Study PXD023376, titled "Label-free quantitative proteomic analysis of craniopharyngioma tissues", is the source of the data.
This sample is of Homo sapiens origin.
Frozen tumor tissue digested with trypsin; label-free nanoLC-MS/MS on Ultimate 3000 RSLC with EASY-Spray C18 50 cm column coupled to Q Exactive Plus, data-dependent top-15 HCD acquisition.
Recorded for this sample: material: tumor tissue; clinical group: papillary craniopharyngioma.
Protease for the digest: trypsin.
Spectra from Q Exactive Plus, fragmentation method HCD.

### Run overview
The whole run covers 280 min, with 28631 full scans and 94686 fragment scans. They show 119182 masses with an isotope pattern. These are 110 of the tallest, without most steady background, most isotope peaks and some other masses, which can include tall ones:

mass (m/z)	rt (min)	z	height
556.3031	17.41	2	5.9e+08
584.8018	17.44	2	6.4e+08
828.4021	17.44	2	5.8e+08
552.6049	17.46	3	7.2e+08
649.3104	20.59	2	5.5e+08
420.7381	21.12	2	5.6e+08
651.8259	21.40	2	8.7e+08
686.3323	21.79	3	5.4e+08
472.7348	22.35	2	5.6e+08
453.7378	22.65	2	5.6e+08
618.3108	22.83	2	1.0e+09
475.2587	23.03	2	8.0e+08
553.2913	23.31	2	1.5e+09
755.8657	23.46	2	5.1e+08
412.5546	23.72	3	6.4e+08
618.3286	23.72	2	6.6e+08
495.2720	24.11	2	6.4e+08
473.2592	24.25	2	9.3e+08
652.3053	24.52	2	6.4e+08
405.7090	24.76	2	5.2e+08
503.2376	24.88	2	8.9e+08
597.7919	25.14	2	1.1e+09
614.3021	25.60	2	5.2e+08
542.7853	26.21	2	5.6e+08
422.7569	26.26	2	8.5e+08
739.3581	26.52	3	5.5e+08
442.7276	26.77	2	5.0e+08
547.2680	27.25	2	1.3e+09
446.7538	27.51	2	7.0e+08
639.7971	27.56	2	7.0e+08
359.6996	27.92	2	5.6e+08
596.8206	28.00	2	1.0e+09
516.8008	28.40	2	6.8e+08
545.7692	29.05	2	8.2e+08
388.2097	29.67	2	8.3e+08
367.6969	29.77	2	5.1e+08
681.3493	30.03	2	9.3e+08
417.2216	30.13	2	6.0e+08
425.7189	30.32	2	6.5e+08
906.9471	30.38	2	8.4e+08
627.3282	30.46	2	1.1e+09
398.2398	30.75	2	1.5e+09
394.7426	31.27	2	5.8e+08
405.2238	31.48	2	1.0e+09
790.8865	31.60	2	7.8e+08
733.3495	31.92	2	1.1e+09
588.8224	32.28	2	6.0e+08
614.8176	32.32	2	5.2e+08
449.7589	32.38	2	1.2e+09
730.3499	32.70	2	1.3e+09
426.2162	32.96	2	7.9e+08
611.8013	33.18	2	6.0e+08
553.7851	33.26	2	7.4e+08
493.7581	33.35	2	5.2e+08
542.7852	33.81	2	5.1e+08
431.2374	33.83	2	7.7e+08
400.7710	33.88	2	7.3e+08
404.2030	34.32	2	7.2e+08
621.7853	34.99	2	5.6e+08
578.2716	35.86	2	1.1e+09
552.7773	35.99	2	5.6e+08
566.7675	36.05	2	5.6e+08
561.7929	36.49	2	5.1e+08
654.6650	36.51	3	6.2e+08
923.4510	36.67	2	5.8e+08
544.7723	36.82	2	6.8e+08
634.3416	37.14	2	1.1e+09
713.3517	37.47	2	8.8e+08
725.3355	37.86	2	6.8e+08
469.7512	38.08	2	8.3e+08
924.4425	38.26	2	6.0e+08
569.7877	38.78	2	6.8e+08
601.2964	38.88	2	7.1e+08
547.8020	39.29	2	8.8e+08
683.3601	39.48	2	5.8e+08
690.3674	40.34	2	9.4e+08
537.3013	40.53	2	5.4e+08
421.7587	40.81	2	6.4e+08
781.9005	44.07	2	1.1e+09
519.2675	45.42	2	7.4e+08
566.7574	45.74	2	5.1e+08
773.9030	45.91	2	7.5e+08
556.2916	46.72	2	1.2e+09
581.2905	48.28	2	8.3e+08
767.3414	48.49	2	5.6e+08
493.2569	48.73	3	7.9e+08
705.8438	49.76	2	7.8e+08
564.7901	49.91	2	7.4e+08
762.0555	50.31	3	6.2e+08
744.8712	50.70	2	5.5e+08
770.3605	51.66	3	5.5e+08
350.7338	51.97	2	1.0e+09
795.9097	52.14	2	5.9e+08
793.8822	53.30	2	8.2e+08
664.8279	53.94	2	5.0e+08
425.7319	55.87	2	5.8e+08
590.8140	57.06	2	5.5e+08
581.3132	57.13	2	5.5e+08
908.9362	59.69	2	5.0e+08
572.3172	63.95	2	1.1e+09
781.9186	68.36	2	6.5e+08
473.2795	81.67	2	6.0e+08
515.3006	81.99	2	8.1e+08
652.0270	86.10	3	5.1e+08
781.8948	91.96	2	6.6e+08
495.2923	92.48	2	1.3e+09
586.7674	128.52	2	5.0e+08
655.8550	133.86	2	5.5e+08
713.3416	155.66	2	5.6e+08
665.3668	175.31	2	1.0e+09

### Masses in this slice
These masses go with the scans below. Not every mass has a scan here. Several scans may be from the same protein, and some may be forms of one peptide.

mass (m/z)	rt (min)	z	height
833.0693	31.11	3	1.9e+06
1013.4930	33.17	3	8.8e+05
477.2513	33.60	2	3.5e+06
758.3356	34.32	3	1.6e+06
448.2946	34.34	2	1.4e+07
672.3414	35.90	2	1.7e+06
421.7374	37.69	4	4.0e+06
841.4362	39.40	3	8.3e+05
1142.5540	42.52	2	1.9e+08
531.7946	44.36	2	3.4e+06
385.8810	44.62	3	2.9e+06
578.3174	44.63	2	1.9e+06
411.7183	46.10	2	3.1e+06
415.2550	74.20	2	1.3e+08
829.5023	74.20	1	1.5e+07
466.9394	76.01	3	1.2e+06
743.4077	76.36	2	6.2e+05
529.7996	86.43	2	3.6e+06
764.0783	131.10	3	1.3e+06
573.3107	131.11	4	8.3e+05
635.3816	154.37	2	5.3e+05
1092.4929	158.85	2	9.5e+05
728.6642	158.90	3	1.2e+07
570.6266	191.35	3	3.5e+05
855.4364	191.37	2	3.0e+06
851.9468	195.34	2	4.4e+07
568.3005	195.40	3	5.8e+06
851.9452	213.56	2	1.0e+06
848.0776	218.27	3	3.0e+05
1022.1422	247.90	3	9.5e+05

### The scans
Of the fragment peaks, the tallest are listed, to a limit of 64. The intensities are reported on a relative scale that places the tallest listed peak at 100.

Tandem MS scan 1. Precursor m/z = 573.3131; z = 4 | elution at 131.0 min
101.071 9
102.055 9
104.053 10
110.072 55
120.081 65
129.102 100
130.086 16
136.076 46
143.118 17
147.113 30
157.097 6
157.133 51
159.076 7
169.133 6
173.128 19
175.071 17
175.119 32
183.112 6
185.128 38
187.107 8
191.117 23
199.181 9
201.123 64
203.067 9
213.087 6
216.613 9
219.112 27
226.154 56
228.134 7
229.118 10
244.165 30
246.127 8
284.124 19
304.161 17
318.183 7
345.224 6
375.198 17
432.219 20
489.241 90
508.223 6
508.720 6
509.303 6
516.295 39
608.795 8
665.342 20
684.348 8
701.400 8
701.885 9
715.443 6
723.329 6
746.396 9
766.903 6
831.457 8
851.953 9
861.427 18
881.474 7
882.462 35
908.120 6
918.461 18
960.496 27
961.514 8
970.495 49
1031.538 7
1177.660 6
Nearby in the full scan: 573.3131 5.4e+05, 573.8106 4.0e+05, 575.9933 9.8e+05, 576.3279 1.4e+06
Proposed sequence: DSVPKPSVLFLHPDLGVGGAER (99%)
Assigned peaks: 175.119 y1, 304.161 y2, 375.198 y3, 432.219 y4, 216.613 y4^2, 489.241 y5, 970.495 y10, 684.348 y13^2, 882.462 y17^2, 203.067 b2, 766.903 b14^2, 851.953 b16^2, 284.124 b3-18, 175.071 a2, 509.303 PKPSV internal, 102.055 imm. E, 110.072 imm. H, 120.081 imm. F

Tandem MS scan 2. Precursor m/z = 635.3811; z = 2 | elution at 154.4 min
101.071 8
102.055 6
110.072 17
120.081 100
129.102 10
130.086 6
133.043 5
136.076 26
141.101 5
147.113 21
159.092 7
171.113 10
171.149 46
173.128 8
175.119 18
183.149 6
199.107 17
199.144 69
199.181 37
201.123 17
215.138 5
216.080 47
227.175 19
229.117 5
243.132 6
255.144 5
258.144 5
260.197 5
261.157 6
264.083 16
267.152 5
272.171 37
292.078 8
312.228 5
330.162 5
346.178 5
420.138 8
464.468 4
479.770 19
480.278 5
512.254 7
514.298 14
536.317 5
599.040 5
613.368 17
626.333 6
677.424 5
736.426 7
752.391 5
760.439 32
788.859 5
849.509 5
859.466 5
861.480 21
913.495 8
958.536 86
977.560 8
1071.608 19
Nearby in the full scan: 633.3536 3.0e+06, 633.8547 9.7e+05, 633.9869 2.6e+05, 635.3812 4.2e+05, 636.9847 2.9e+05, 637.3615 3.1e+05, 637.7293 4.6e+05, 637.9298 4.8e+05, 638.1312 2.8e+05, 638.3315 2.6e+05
Proposed sequence: VVLPTFVLEPR (99%)
Assigned peaks: 175.119 y1, 272.171 y2, 514.298 y4, 613.368 y5, 760.439 y6, 861.480 y7, 958.536 y8, 479.770 y8^2, 1071.608 y9, 536.317 y9^2, 199.144 b2, 312.228 b3, 255.144 y2-17, 171.149 a2, 171.113 PT-28 internal, 199.107 PT internal, 215.138 LE-28 internal, 243.132 LE internal, 346.178 PTF internal, 102.055 imm. E, 120.081 imm. F

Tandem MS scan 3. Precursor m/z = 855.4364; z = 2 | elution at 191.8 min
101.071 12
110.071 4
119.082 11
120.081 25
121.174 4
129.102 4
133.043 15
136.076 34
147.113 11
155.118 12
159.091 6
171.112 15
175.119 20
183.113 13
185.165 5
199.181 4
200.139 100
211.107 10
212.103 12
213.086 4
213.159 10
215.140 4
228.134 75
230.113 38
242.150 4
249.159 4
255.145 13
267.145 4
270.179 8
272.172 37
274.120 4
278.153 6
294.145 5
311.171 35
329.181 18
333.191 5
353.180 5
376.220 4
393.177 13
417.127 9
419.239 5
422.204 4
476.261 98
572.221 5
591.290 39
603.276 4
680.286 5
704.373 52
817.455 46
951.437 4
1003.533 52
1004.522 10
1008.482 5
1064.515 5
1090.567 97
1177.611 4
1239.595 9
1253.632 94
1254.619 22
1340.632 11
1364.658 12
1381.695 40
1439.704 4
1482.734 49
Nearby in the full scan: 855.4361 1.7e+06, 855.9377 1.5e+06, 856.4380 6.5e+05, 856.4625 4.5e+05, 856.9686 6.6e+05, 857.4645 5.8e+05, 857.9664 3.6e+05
Proposed sequence: NLTQYSWLLDGFPR (99%)
Assigned peaks: 175.119 y1, 272.172 y2, 419.239 y3, 476.261 y4, 591.290 y5, 704.373 y6, 817.455 y7, 1003.533 y8, 1090.567 y9, 1253.632 y10, 1381.695 y11, 1482.734 y12, 228.134 b2, 329.181 b3, 255.145 y2-17, 1364.658 y11-17, 211.107 b2-17, 311.171 b3-18, 603.276 b5-17, 200.139 a2, 212.103 TQ-18 internal, 215.140 LT internal, 230.113 TQ internal, 274.120 SW internal, 393.177 TQY internal, 101.071 imm. Q, 120.081 imm. F, 136.076 imm. Y, 159.091 imm. W

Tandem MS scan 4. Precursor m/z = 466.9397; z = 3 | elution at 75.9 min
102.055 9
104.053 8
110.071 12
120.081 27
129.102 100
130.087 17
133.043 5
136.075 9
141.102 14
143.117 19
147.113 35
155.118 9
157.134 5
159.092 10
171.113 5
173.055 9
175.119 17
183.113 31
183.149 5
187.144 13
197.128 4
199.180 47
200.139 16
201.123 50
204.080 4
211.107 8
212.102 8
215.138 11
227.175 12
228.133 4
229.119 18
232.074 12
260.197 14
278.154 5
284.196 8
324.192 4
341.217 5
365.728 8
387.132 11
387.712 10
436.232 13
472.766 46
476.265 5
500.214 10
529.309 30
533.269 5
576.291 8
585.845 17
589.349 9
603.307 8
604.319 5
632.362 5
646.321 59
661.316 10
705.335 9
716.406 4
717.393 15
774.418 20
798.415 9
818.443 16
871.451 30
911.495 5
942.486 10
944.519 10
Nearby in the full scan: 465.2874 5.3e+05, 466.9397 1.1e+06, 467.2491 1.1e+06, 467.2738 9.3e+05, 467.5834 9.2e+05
Proposed sequence: EVLLGLKPC(cam)EIK (99%)
Assigned peaks: 147.113 y1, 260.197 y2, 646.321 y5, 774.418 y6, 387.712 y6^2, 944.519 y8, 472.766 y8^2, 529.309 y9^2, 585.845 y10^2, 229.119 b2, 129.102 y1-18, 130.087 y1-17, 211.107 b2-18, 324.192 b3-18, 102.055 a1, 201.123 a2, 284.196 LLG internal, 387.132 PC(cam)E internal, 500.214 PC(cam)EI internal, 133.043 imm. C(cam)

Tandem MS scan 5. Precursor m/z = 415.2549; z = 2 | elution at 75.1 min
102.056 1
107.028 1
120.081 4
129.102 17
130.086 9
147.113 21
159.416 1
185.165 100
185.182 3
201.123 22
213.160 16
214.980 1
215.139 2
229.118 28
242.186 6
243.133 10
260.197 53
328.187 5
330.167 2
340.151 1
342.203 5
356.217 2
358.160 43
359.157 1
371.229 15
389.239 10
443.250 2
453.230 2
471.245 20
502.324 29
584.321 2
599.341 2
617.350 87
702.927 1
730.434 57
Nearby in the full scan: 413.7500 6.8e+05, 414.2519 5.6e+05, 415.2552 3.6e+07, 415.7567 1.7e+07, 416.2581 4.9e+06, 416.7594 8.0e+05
Proposed sequence: VLDLELK (99%)
Assigned peaks: 147.113 y1, 260.197 y2, 389.239 y3, 502.324 y4, 617.350 y5, 730.434 y6, 213.160 b2, 328.187 b3, 129.102 y1-18, 130.086 y1-17, 242.186 y2-18, 371.229 y3-18, 599.341 y5-18, 185.165 a2, 201.123 LD-28 internal, 215.139 LE-28 internal, 229.118 LD internal, 243.133 LE internal, 340.151 DLE-18 internal, 342.203 LDL internal, 356.217 LEL internal, 358.160 DLE internal, 471.245 LDLE internal, 102.056 imm. E

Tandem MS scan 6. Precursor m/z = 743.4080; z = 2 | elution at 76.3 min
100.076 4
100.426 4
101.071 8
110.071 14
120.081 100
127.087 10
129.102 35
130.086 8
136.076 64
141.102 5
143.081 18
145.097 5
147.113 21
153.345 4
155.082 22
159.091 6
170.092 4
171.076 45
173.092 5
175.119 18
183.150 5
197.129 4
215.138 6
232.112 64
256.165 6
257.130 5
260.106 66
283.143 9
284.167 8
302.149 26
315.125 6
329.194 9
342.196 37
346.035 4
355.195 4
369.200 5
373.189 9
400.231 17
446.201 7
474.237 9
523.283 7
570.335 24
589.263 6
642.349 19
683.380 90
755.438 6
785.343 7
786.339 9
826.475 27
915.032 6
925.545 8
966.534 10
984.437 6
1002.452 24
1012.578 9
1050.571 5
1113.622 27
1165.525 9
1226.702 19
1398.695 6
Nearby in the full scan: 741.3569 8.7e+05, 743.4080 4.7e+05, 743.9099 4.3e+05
Proposed sequence: C(cam)VLTSVAISSALHK (99%)
Assigned peaks: 147.113 y1, 284.167 y2, 642.349 y6, 755.438 y7, 826.475 y8, 925.545 y9, 1012.578 y10, 1113.622 y11, 1226.702 y12, 260.106 b2, 373.189 b3, 474.237 b4, 129.102 y1-18, 130.086 y1-17, 232.112 a2, 110.071 imm. H

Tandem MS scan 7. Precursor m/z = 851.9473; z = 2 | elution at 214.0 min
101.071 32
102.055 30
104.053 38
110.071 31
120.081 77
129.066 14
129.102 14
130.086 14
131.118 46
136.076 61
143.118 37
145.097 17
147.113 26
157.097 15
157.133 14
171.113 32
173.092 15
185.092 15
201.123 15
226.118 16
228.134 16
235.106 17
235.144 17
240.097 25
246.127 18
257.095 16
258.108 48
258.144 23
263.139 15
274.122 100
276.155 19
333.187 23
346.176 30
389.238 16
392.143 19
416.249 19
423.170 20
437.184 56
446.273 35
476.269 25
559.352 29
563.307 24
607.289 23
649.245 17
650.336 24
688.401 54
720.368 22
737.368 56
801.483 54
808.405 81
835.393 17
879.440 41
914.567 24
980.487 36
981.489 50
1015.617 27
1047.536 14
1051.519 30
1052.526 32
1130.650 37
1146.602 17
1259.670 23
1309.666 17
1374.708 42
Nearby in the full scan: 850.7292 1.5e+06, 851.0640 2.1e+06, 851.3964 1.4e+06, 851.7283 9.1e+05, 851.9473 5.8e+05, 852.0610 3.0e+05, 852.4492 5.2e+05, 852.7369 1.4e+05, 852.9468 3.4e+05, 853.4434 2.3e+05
Proposed sequence: GLGTDEDTLIEILASR (99%)
Assigned peaks: 333.187 y3, 446.273 y4, 559.352 y5, 688.401 y6, 801.483 y7, 914.567 y8, 1015.617 y9, 1130.650 y10, 1259.670 y11, 1374.708 y12, 171.113 b2, 228.134 b3, 143.118 a2, 102.055 imm. E
Likely also present: LC(cam)YVALDFEQEMATAASSSSLEK/3 at m/z 850.73, with 147.113 y1, 274.122 b2, 276.155 y2, 389.238 y3, 437.184 b3, 476.269 y4, 563.307 y5, 607.289 b5, 650.336 y6, 737.368 y7, 808.405 y8, 879.440 y9, 980.487 y10

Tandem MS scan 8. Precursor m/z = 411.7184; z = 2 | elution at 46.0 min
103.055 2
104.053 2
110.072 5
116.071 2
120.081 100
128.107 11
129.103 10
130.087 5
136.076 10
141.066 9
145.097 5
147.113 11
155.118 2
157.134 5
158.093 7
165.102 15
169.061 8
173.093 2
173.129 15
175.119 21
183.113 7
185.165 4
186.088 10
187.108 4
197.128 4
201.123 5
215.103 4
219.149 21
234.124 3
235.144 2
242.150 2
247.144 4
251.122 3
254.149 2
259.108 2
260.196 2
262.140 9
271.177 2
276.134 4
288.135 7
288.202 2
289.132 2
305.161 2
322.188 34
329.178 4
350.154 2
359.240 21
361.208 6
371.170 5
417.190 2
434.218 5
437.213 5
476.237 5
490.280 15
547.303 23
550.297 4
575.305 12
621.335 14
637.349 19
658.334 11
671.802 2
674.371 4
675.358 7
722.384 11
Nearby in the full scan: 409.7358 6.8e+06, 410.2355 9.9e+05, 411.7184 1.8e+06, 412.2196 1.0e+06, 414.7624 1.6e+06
Proposed sequence: ANFMAIR (99%)
Assigned peaks: 175.119 y1, 288.202 y2, 359.240 y3, 490.280 y4, 637.349 y5, 186.088 b2, 271.177 y2-17, 169.061 b2-17, 158.093 a2, 305.161 a3, 350.154 FMA internal, 104.053 imm. M, 120.081 imm. F
Likely also present: VTAIDFR/2 at m/z 411.23, with 201.123 b2, 322.188 y2, 437.213 y3, 550.297 y4, 621.335 y5, 722.384 y6

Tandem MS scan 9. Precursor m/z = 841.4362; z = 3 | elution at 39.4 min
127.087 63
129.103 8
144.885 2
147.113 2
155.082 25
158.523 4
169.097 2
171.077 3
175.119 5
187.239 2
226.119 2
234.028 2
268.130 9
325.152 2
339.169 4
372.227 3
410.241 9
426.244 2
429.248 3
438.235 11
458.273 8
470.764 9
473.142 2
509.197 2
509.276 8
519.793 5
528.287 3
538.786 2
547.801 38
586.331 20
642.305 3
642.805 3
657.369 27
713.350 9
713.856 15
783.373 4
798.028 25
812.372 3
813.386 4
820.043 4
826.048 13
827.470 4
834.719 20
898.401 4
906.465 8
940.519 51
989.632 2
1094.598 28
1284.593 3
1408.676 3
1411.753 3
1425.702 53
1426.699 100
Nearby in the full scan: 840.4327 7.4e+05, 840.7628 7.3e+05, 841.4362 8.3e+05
Proposed sequence: not identified

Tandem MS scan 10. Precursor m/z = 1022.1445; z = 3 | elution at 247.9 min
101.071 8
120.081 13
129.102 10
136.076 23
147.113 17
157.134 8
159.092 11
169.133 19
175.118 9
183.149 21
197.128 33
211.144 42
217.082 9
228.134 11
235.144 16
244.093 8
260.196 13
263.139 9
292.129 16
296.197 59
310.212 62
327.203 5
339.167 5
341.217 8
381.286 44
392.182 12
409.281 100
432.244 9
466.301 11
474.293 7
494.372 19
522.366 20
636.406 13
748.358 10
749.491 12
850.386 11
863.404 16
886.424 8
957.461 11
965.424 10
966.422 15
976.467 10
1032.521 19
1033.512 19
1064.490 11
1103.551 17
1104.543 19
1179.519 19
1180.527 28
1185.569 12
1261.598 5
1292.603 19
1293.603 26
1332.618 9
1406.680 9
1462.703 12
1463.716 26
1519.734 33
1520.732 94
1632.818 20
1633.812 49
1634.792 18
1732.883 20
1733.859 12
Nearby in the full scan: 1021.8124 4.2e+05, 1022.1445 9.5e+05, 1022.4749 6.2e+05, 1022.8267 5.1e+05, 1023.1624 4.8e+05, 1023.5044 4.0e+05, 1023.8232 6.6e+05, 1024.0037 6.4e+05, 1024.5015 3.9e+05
Proposed sequence: GYAFC(cam)EYVDINVTDQAIAGLN(deam)GMQLGDK at M+1 (70%)
Assigned peaks: 147.113 y1, 432.244 y4, 748.358 y7, 863.404 y8, 976.467 y9, 1033.512 y10, 1104.543 y11, 1632.818 y16, 292.129 b3, 129.102 y1-18, 101.071 imm. Q, 120.081 imm. F, 136.076 imm. Y, 1633.812 y16 M+1

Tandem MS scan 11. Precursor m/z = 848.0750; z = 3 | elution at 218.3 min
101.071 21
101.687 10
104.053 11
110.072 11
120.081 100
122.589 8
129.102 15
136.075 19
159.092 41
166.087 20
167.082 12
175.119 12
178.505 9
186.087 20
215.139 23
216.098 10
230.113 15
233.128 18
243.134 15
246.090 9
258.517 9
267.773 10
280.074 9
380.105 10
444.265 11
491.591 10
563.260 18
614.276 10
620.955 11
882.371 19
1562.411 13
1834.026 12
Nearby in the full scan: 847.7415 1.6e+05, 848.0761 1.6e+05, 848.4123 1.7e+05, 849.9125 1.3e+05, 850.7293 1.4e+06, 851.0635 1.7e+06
Proposed sequence: unknown

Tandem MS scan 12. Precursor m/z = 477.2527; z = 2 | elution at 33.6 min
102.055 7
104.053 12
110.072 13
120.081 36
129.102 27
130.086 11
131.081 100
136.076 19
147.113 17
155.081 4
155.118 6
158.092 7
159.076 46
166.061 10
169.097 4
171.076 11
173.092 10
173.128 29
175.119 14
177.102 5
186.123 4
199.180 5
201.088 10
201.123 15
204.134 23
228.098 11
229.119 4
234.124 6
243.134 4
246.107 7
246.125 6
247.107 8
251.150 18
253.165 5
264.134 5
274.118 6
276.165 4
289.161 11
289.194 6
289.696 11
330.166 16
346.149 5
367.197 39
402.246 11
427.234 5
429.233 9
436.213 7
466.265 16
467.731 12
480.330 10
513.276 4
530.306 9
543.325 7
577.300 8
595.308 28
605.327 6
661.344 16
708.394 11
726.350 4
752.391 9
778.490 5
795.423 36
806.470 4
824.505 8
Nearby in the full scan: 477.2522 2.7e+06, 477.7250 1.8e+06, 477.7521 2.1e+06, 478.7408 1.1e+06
Proposed sequence: SASLEVYGK (99%)
Assigned peaks: 147.113 y1, 204.134 y2, 367.197 y3, 466.265 y4, 595.308 y5, 708.394 y6, 795.423 y7, 159.076 b2, 246.107 b3, 129.102 y1-18, 130.086 y1-17, 186.123 y2-18, 577.300 y5-18, 228.098 b3-18, 131.081 a2, 173.128 SL-28 internal, 201.123 SL internal, 229.119 EV internal, 243.134 LE internal, 330.166 SLE internal, 429.233 SLEV internal, 102.055 imm. E, 136.076 imm. Y

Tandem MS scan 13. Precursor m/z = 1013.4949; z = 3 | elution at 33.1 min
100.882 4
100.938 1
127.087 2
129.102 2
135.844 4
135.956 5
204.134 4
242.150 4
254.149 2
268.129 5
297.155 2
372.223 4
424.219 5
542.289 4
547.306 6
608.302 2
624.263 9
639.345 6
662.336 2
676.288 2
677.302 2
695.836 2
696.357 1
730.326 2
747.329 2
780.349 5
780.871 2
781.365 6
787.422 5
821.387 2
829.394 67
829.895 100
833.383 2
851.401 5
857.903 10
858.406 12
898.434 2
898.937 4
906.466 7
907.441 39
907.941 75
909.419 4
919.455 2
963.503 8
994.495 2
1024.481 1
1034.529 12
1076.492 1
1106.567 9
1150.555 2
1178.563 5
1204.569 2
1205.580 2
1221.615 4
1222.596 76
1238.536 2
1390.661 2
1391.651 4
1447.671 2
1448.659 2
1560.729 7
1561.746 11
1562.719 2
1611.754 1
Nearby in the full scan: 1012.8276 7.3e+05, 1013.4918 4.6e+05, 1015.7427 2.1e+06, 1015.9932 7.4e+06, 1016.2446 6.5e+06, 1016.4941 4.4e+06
Proposed sequence: none found

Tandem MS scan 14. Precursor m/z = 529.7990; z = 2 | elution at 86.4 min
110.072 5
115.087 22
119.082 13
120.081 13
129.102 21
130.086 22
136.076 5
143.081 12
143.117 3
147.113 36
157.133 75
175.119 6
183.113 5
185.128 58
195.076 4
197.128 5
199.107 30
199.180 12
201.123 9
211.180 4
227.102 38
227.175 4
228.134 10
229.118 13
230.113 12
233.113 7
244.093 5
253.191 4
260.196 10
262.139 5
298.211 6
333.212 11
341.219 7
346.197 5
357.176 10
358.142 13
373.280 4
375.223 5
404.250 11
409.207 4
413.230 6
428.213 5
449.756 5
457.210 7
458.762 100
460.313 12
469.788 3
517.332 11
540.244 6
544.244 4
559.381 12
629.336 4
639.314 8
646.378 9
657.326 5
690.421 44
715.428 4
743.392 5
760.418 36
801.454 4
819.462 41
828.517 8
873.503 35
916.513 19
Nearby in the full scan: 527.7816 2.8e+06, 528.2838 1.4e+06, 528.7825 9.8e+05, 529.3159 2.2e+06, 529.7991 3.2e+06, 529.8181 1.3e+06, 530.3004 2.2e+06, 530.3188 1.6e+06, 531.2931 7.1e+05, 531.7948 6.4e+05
Proposed sequence: AAPEMVSLLK (99%)
Assigned peaks: 147.113 y1, 260.196 y2, 373.280 y3, 460.313 y4, 559.381 y5, 690.421 y6, 819.462 y7, 916.513 y8, 458.762 y8^2, 143.081 b2, 129.102 y1-18, 130.086 y1-17, 801.454 y7-18, 449.756 y8-18^2, 115.087 a2, 358.142 PEM internal, 457.210 PEMV internal, 544.244 PEMVS internal, 657.326 PEMVSL internal

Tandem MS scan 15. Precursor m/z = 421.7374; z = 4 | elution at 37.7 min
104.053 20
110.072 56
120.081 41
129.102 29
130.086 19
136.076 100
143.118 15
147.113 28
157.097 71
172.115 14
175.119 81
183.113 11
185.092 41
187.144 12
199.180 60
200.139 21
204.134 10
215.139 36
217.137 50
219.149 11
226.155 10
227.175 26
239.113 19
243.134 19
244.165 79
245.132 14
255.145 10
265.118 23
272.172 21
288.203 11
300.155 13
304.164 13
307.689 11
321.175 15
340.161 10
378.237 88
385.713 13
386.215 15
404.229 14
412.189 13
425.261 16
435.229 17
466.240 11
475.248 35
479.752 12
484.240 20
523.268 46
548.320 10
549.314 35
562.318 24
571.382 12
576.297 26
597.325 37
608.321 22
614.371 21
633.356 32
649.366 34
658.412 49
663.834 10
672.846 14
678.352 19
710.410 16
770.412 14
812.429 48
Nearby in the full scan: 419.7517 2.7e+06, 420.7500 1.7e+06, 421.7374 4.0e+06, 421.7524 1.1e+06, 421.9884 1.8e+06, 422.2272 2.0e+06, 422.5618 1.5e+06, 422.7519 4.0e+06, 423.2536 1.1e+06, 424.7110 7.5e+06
Proposed sequence: LLLEGISSTHAHHLR (99%)
Assigned peaks: 175.119 y1, 288.203 y2, 425.261 y3, 562.318 y4, 633.356 y5, 770.412 y6, 385.713 y6^2, 479.752 y8^2, 523.268 y9^2, 608.321 y11^2, 672.846 y12^2, 227.175 b2, 663.834 y12-18^2, 199.180 a2, 300.155 LEG internal, 110.072 imm. H

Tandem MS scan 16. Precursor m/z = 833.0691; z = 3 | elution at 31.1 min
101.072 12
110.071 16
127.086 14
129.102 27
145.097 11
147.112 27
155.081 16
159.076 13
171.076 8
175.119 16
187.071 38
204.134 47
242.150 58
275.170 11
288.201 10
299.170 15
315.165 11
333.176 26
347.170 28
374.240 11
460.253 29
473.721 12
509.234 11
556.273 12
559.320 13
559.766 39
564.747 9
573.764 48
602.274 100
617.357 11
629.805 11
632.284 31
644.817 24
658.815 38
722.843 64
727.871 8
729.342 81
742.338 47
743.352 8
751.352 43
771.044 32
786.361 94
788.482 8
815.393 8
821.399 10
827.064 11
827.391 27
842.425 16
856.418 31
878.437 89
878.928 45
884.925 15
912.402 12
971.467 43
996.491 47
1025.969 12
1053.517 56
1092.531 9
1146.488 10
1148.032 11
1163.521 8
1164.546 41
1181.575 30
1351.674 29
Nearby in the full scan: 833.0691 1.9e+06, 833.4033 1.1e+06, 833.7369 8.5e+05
Proposed sequence: GEAGP(ox)KGEP(ox)GPHGIQGPIGPP(ox)GEEGK (70%)
Assigned peaks: 147.112 y1, 204.134 y2, 333.176 y3, 632.284 y6, 729.342 y7, 786.361 y8, 996.491 y10, 1053.517 y11, 1181.575 y12, 1351.674 y14, 878.437 y18^2, 971.467 y20^2, 771.044 y24^3, 187.071 b2, 556.273 b6, 742.338 b8, 912.402 b10, 573.764 b12^2, 602.274 b13^2, 658.815 b14^2, 722.843 b15^2, 751.352 b16^2, 856.418 b18^2, 884.925 b19^2, 129.102 y1-18, 315.165 y3-18, 1164.546 y12-17, 564.747 b12-18^2, 159.076 a2, 827.064 precursor-18^3, 827.391 precursor-17^3, 127.086 GP-28 internal, 155.081 GP internal, 171.076 GP(ox) internal, 242.150 P(ox)K internal, 299.170 GP(ox)K internal, 101.072 imm. Q, 110.071 imm. H

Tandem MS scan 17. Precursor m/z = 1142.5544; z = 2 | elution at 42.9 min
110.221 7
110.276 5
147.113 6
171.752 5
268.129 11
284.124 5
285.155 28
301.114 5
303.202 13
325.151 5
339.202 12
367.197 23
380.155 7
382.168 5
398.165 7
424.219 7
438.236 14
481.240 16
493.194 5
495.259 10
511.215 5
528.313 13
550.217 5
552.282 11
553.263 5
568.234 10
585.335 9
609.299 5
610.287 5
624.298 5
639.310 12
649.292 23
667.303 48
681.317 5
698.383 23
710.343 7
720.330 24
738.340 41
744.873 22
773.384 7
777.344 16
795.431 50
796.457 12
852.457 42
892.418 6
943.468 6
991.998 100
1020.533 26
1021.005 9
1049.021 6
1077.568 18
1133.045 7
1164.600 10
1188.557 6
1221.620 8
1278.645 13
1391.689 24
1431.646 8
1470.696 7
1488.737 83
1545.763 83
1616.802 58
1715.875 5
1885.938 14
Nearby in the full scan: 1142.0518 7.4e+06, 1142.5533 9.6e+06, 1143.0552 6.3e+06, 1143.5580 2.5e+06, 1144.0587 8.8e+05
Proposed sequence: unassigned

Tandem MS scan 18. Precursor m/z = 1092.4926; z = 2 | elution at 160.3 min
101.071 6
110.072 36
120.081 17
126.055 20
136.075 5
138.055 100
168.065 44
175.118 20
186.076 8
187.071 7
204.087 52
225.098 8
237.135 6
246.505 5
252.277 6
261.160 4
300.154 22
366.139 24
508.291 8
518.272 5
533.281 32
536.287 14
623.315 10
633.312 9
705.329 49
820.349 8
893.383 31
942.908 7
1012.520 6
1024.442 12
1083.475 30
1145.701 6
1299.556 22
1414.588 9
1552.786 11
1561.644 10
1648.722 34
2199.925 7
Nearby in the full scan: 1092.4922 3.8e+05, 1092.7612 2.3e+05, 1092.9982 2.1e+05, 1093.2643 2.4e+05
Proposed sequence: EGLVHSFDFQGFN(deam)GDWTAR (99%)
Assigned peaks: 175.118 y1, 533.281 y4, 705.329 y6, 820.349 y7, 1024.442 y9, 1299.556 y11, 1414.588 y12, 1561.644 y13, 1648.722 y14, 893.383 y15^2, 942.908 y16^2, 187.071 b2, 300.154 b3, 536.287 b5, 623.315 b6, 518.272 b5-18, 1083.475 precursor-18^2, 225.098 HS internal, 237.135 VH internal, 101.071 imm. Q, 110.072 imm. H, 120.081 imm. F

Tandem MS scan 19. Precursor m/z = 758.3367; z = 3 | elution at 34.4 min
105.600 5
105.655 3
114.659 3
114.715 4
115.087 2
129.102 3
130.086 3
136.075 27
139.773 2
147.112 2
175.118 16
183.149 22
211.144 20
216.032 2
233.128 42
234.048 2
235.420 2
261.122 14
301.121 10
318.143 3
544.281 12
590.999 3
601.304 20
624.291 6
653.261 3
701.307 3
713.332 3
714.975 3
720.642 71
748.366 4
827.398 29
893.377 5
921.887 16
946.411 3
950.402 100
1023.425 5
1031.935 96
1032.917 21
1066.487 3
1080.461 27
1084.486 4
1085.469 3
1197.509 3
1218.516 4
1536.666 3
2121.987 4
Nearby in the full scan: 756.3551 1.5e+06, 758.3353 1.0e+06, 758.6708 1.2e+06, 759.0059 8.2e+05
Proposed sequence: LPYGGQC(cam)RPC(cam)PC(cam)PEGPGSQR (99%)
Assigned peaks: 175.118 y1, 544.281 y5, 601.304 y6, 827.398 y8, 1084.486 y10, 893.377 y15^2, 921.887 y16^2, 950.402 y17^2, 1031.935 y18^2, 1080.461 y19^2, 720.642 y19^3, 211.144 b2, 1023.425 y18-17^2, 183.149 a2, 233.128 PY-28 internal, 261.122 PY internal, 318.143 PYG internal, 136.075 imm. Y

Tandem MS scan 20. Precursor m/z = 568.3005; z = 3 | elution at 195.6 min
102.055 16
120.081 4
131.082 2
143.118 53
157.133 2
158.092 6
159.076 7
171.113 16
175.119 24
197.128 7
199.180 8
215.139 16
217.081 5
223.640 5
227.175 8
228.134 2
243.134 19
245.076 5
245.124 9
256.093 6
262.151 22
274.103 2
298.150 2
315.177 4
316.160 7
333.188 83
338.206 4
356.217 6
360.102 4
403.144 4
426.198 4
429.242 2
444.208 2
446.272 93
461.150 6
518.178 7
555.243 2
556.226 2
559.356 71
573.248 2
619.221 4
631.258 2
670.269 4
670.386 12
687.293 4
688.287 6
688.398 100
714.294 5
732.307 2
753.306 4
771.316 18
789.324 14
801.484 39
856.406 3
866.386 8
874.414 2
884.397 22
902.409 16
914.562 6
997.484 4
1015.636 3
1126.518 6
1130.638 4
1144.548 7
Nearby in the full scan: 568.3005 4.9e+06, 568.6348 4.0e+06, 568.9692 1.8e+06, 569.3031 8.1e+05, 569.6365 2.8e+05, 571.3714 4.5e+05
The same neutral mass as scan 7, in a different charge state, but 18 min earlier. Recurring here: that scan's b3, y3, y4, y5, y6, y7, y8 and y10.
Proposed sequence: GLGTDEDTLIEILASR (99%)
Assigned peaks: 175.119 y1, 262.151 y2, 333.188 y3, 446.272 y4, 223.640 y4^2, 559.356 y5, 688.398 y6, 801.484 y7, 914.562 y8, 1130.638 y10, 171.113 b2, 228.134 b3, 444.208 b5, 573.248 b6, 789.324 b8, 902.409 b9, 158.092 y1-17, 245.124 y2-17, 315.177 y3-18, 316.160 y3-17, 429.242 y4-17, 670.386 y6-18, 426.198 b5-18, 555.243 b6-18, 670.269 b7-18, 771.316 b8-18, 884.397 b9-18, 997.484 b10-18, 1126.518 b11-18, 143.118 a2, 874.414 a9, 131.082 GT-28 internal, 159.076 GT internal, 197.128 TL-18 internal, 199.180 LI-28 internal, 215.139 TL internal, 217.081 TD internal, 227.175 LI internal, 243.134 IE internal, 245.076 DE internal, 256.093 GTD-18 internal, 274.103 GTD internal, 338.206 LIE-18 internal, 356.217 LIE internal, 360.102 DED internal, 403.144 GTDE internal, 461.150 TDED internal, 102.055 imm. E

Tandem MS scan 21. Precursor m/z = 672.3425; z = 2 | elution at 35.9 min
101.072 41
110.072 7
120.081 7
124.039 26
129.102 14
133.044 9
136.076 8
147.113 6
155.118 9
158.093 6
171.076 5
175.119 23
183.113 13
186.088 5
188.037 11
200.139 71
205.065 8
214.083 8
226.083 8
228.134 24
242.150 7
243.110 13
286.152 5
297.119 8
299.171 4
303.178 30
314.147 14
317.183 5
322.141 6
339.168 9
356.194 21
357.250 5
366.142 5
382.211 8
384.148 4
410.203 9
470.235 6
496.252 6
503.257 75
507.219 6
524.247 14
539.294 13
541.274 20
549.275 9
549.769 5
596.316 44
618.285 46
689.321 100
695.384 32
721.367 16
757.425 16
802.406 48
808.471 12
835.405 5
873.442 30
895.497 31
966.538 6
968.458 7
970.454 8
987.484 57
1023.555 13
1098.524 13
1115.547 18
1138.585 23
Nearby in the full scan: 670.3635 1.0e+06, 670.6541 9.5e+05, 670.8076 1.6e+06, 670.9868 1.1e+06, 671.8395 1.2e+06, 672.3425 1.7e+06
Proposed sequence: QVAQQEREAQR at M+1 (95%)
Assigned peaks: 175.119 y1, 303.178 y2, 503.257 y4, 1115.547 y9, 228.134 b2, 299.171 b3, 158.093 y1-17, 286.152 y2-17, 1098.524 y9-17, 549.275 y9-18^2, 549.769 y9-17^2, 410.203 b4-17, 101.072 a1, 200.139 a2

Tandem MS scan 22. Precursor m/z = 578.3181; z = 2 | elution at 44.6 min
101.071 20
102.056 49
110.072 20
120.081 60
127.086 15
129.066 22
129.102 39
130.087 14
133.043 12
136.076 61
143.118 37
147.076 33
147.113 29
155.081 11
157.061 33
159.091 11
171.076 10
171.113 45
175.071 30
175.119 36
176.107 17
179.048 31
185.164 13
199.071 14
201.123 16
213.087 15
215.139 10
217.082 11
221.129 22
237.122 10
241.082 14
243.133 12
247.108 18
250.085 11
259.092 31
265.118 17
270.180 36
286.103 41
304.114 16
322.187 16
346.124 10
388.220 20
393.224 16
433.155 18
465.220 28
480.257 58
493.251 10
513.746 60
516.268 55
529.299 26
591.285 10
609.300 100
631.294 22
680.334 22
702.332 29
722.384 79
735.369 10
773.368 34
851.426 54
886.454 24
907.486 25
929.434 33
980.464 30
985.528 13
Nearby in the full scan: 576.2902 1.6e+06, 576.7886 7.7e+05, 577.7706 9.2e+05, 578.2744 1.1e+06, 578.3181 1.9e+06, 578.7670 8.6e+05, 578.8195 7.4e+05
Proposed sequence: AVVLAAN(deam)HFGR (99%)
Assigned peaks: 175.119 y1, 516.268 y4, 631.294 y5, 702.332 y6, 773.368 y7, 886.454 y8, 985.528 y9, 171.113 b2, 270.180 b3, 143.118 a2, 110.072 imm. H, 120.081 imm. F

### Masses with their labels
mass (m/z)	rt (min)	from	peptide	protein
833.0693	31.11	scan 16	GEAGP(ox)KGEP(ox)GPHGIQGPIGPP(ox)GEEGK (uncertain)	COL5A2, if the peptide is right
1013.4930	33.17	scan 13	unlabelled	-
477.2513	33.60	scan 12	SASLEVYGK	RHCG
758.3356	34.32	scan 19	LPYGGQC(cam)RPC(cam)PC(cam)PEGPGSQR	LAMB2
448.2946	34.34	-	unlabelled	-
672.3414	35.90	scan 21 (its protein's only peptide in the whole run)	QVAQQEREAQR at M+1	CROCC2 (rests on one peptide)
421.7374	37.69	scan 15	LLLEGISSTHAHHLR	SH3GLB1
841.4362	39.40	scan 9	unlabelled	-
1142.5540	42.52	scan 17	unlabelled	-
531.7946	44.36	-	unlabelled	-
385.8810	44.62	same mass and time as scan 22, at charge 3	AVVLAAN(deam)HFGR	NNT
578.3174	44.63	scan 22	AVVLAAN(deam)HFGR	NNT
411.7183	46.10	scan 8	ANFMAIR	GOSR1
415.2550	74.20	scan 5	VLDLELK	ANXA1
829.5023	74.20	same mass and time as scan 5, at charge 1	VLDLELK	ANXA1
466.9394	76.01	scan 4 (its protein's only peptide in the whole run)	EVLLGLKPC(cam)EIK	ARHGEF12 (rests on one peptide)
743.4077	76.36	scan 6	C(cam)VLTSVAISSALHK	RHCG
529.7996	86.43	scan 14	AAPEMVSLLK	GCDH
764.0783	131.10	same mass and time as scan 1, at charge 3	DSVPKPSVLFLHPDLGVGGAER	ALG2
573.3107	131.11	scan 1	DSVPKPSVLFLHPDLGVGGAER	ALG2
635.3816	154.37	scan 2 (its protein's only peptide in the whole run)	VVLPTFVLEPR	OSBPL5 (rests on one peptide)
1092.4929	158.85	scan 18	EGLVHSFDFQGFN(deam)GDWTAR	RHCG
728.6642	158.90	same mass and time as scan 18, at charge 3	EGLVHSFDFQGFN(deam)GDWTAR	RHCG
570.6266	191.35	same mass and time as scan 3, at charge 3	NLTQYSWLLDGFPR	AK3
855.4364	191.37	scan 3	NLTQYSWLLDGFPR	AK3
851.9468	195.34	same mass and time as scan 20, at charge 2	GLGTDEDTLIEILASR	ANXA1
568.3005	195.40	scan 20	GLGTDEDTLIEILASR	ANXA1
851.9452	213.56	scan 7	GLGTDEDTLIEILASR	ANXA1
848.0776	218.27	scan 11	unlabelled	-
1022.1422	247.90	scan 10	GYAFC(cam)EYVDINVTDQAIAGLN(deam)GMQLGDK at M+1 (uncertain)	U2AF2, if the peptide is right

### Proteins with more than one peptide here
- Scans 5, 7 and 20: 2 peptides of Annexin A1 (ANXA1, P04083). These scans cover residues 129-144 and 251-257 of its 346 residues.
- Scans 6, 12 and 18: 3 peptides of Ammonium transporter Rh type C (RHCG, Q9UBD6). These scans cover residues 260-273 and 361-388 of its 479 residues.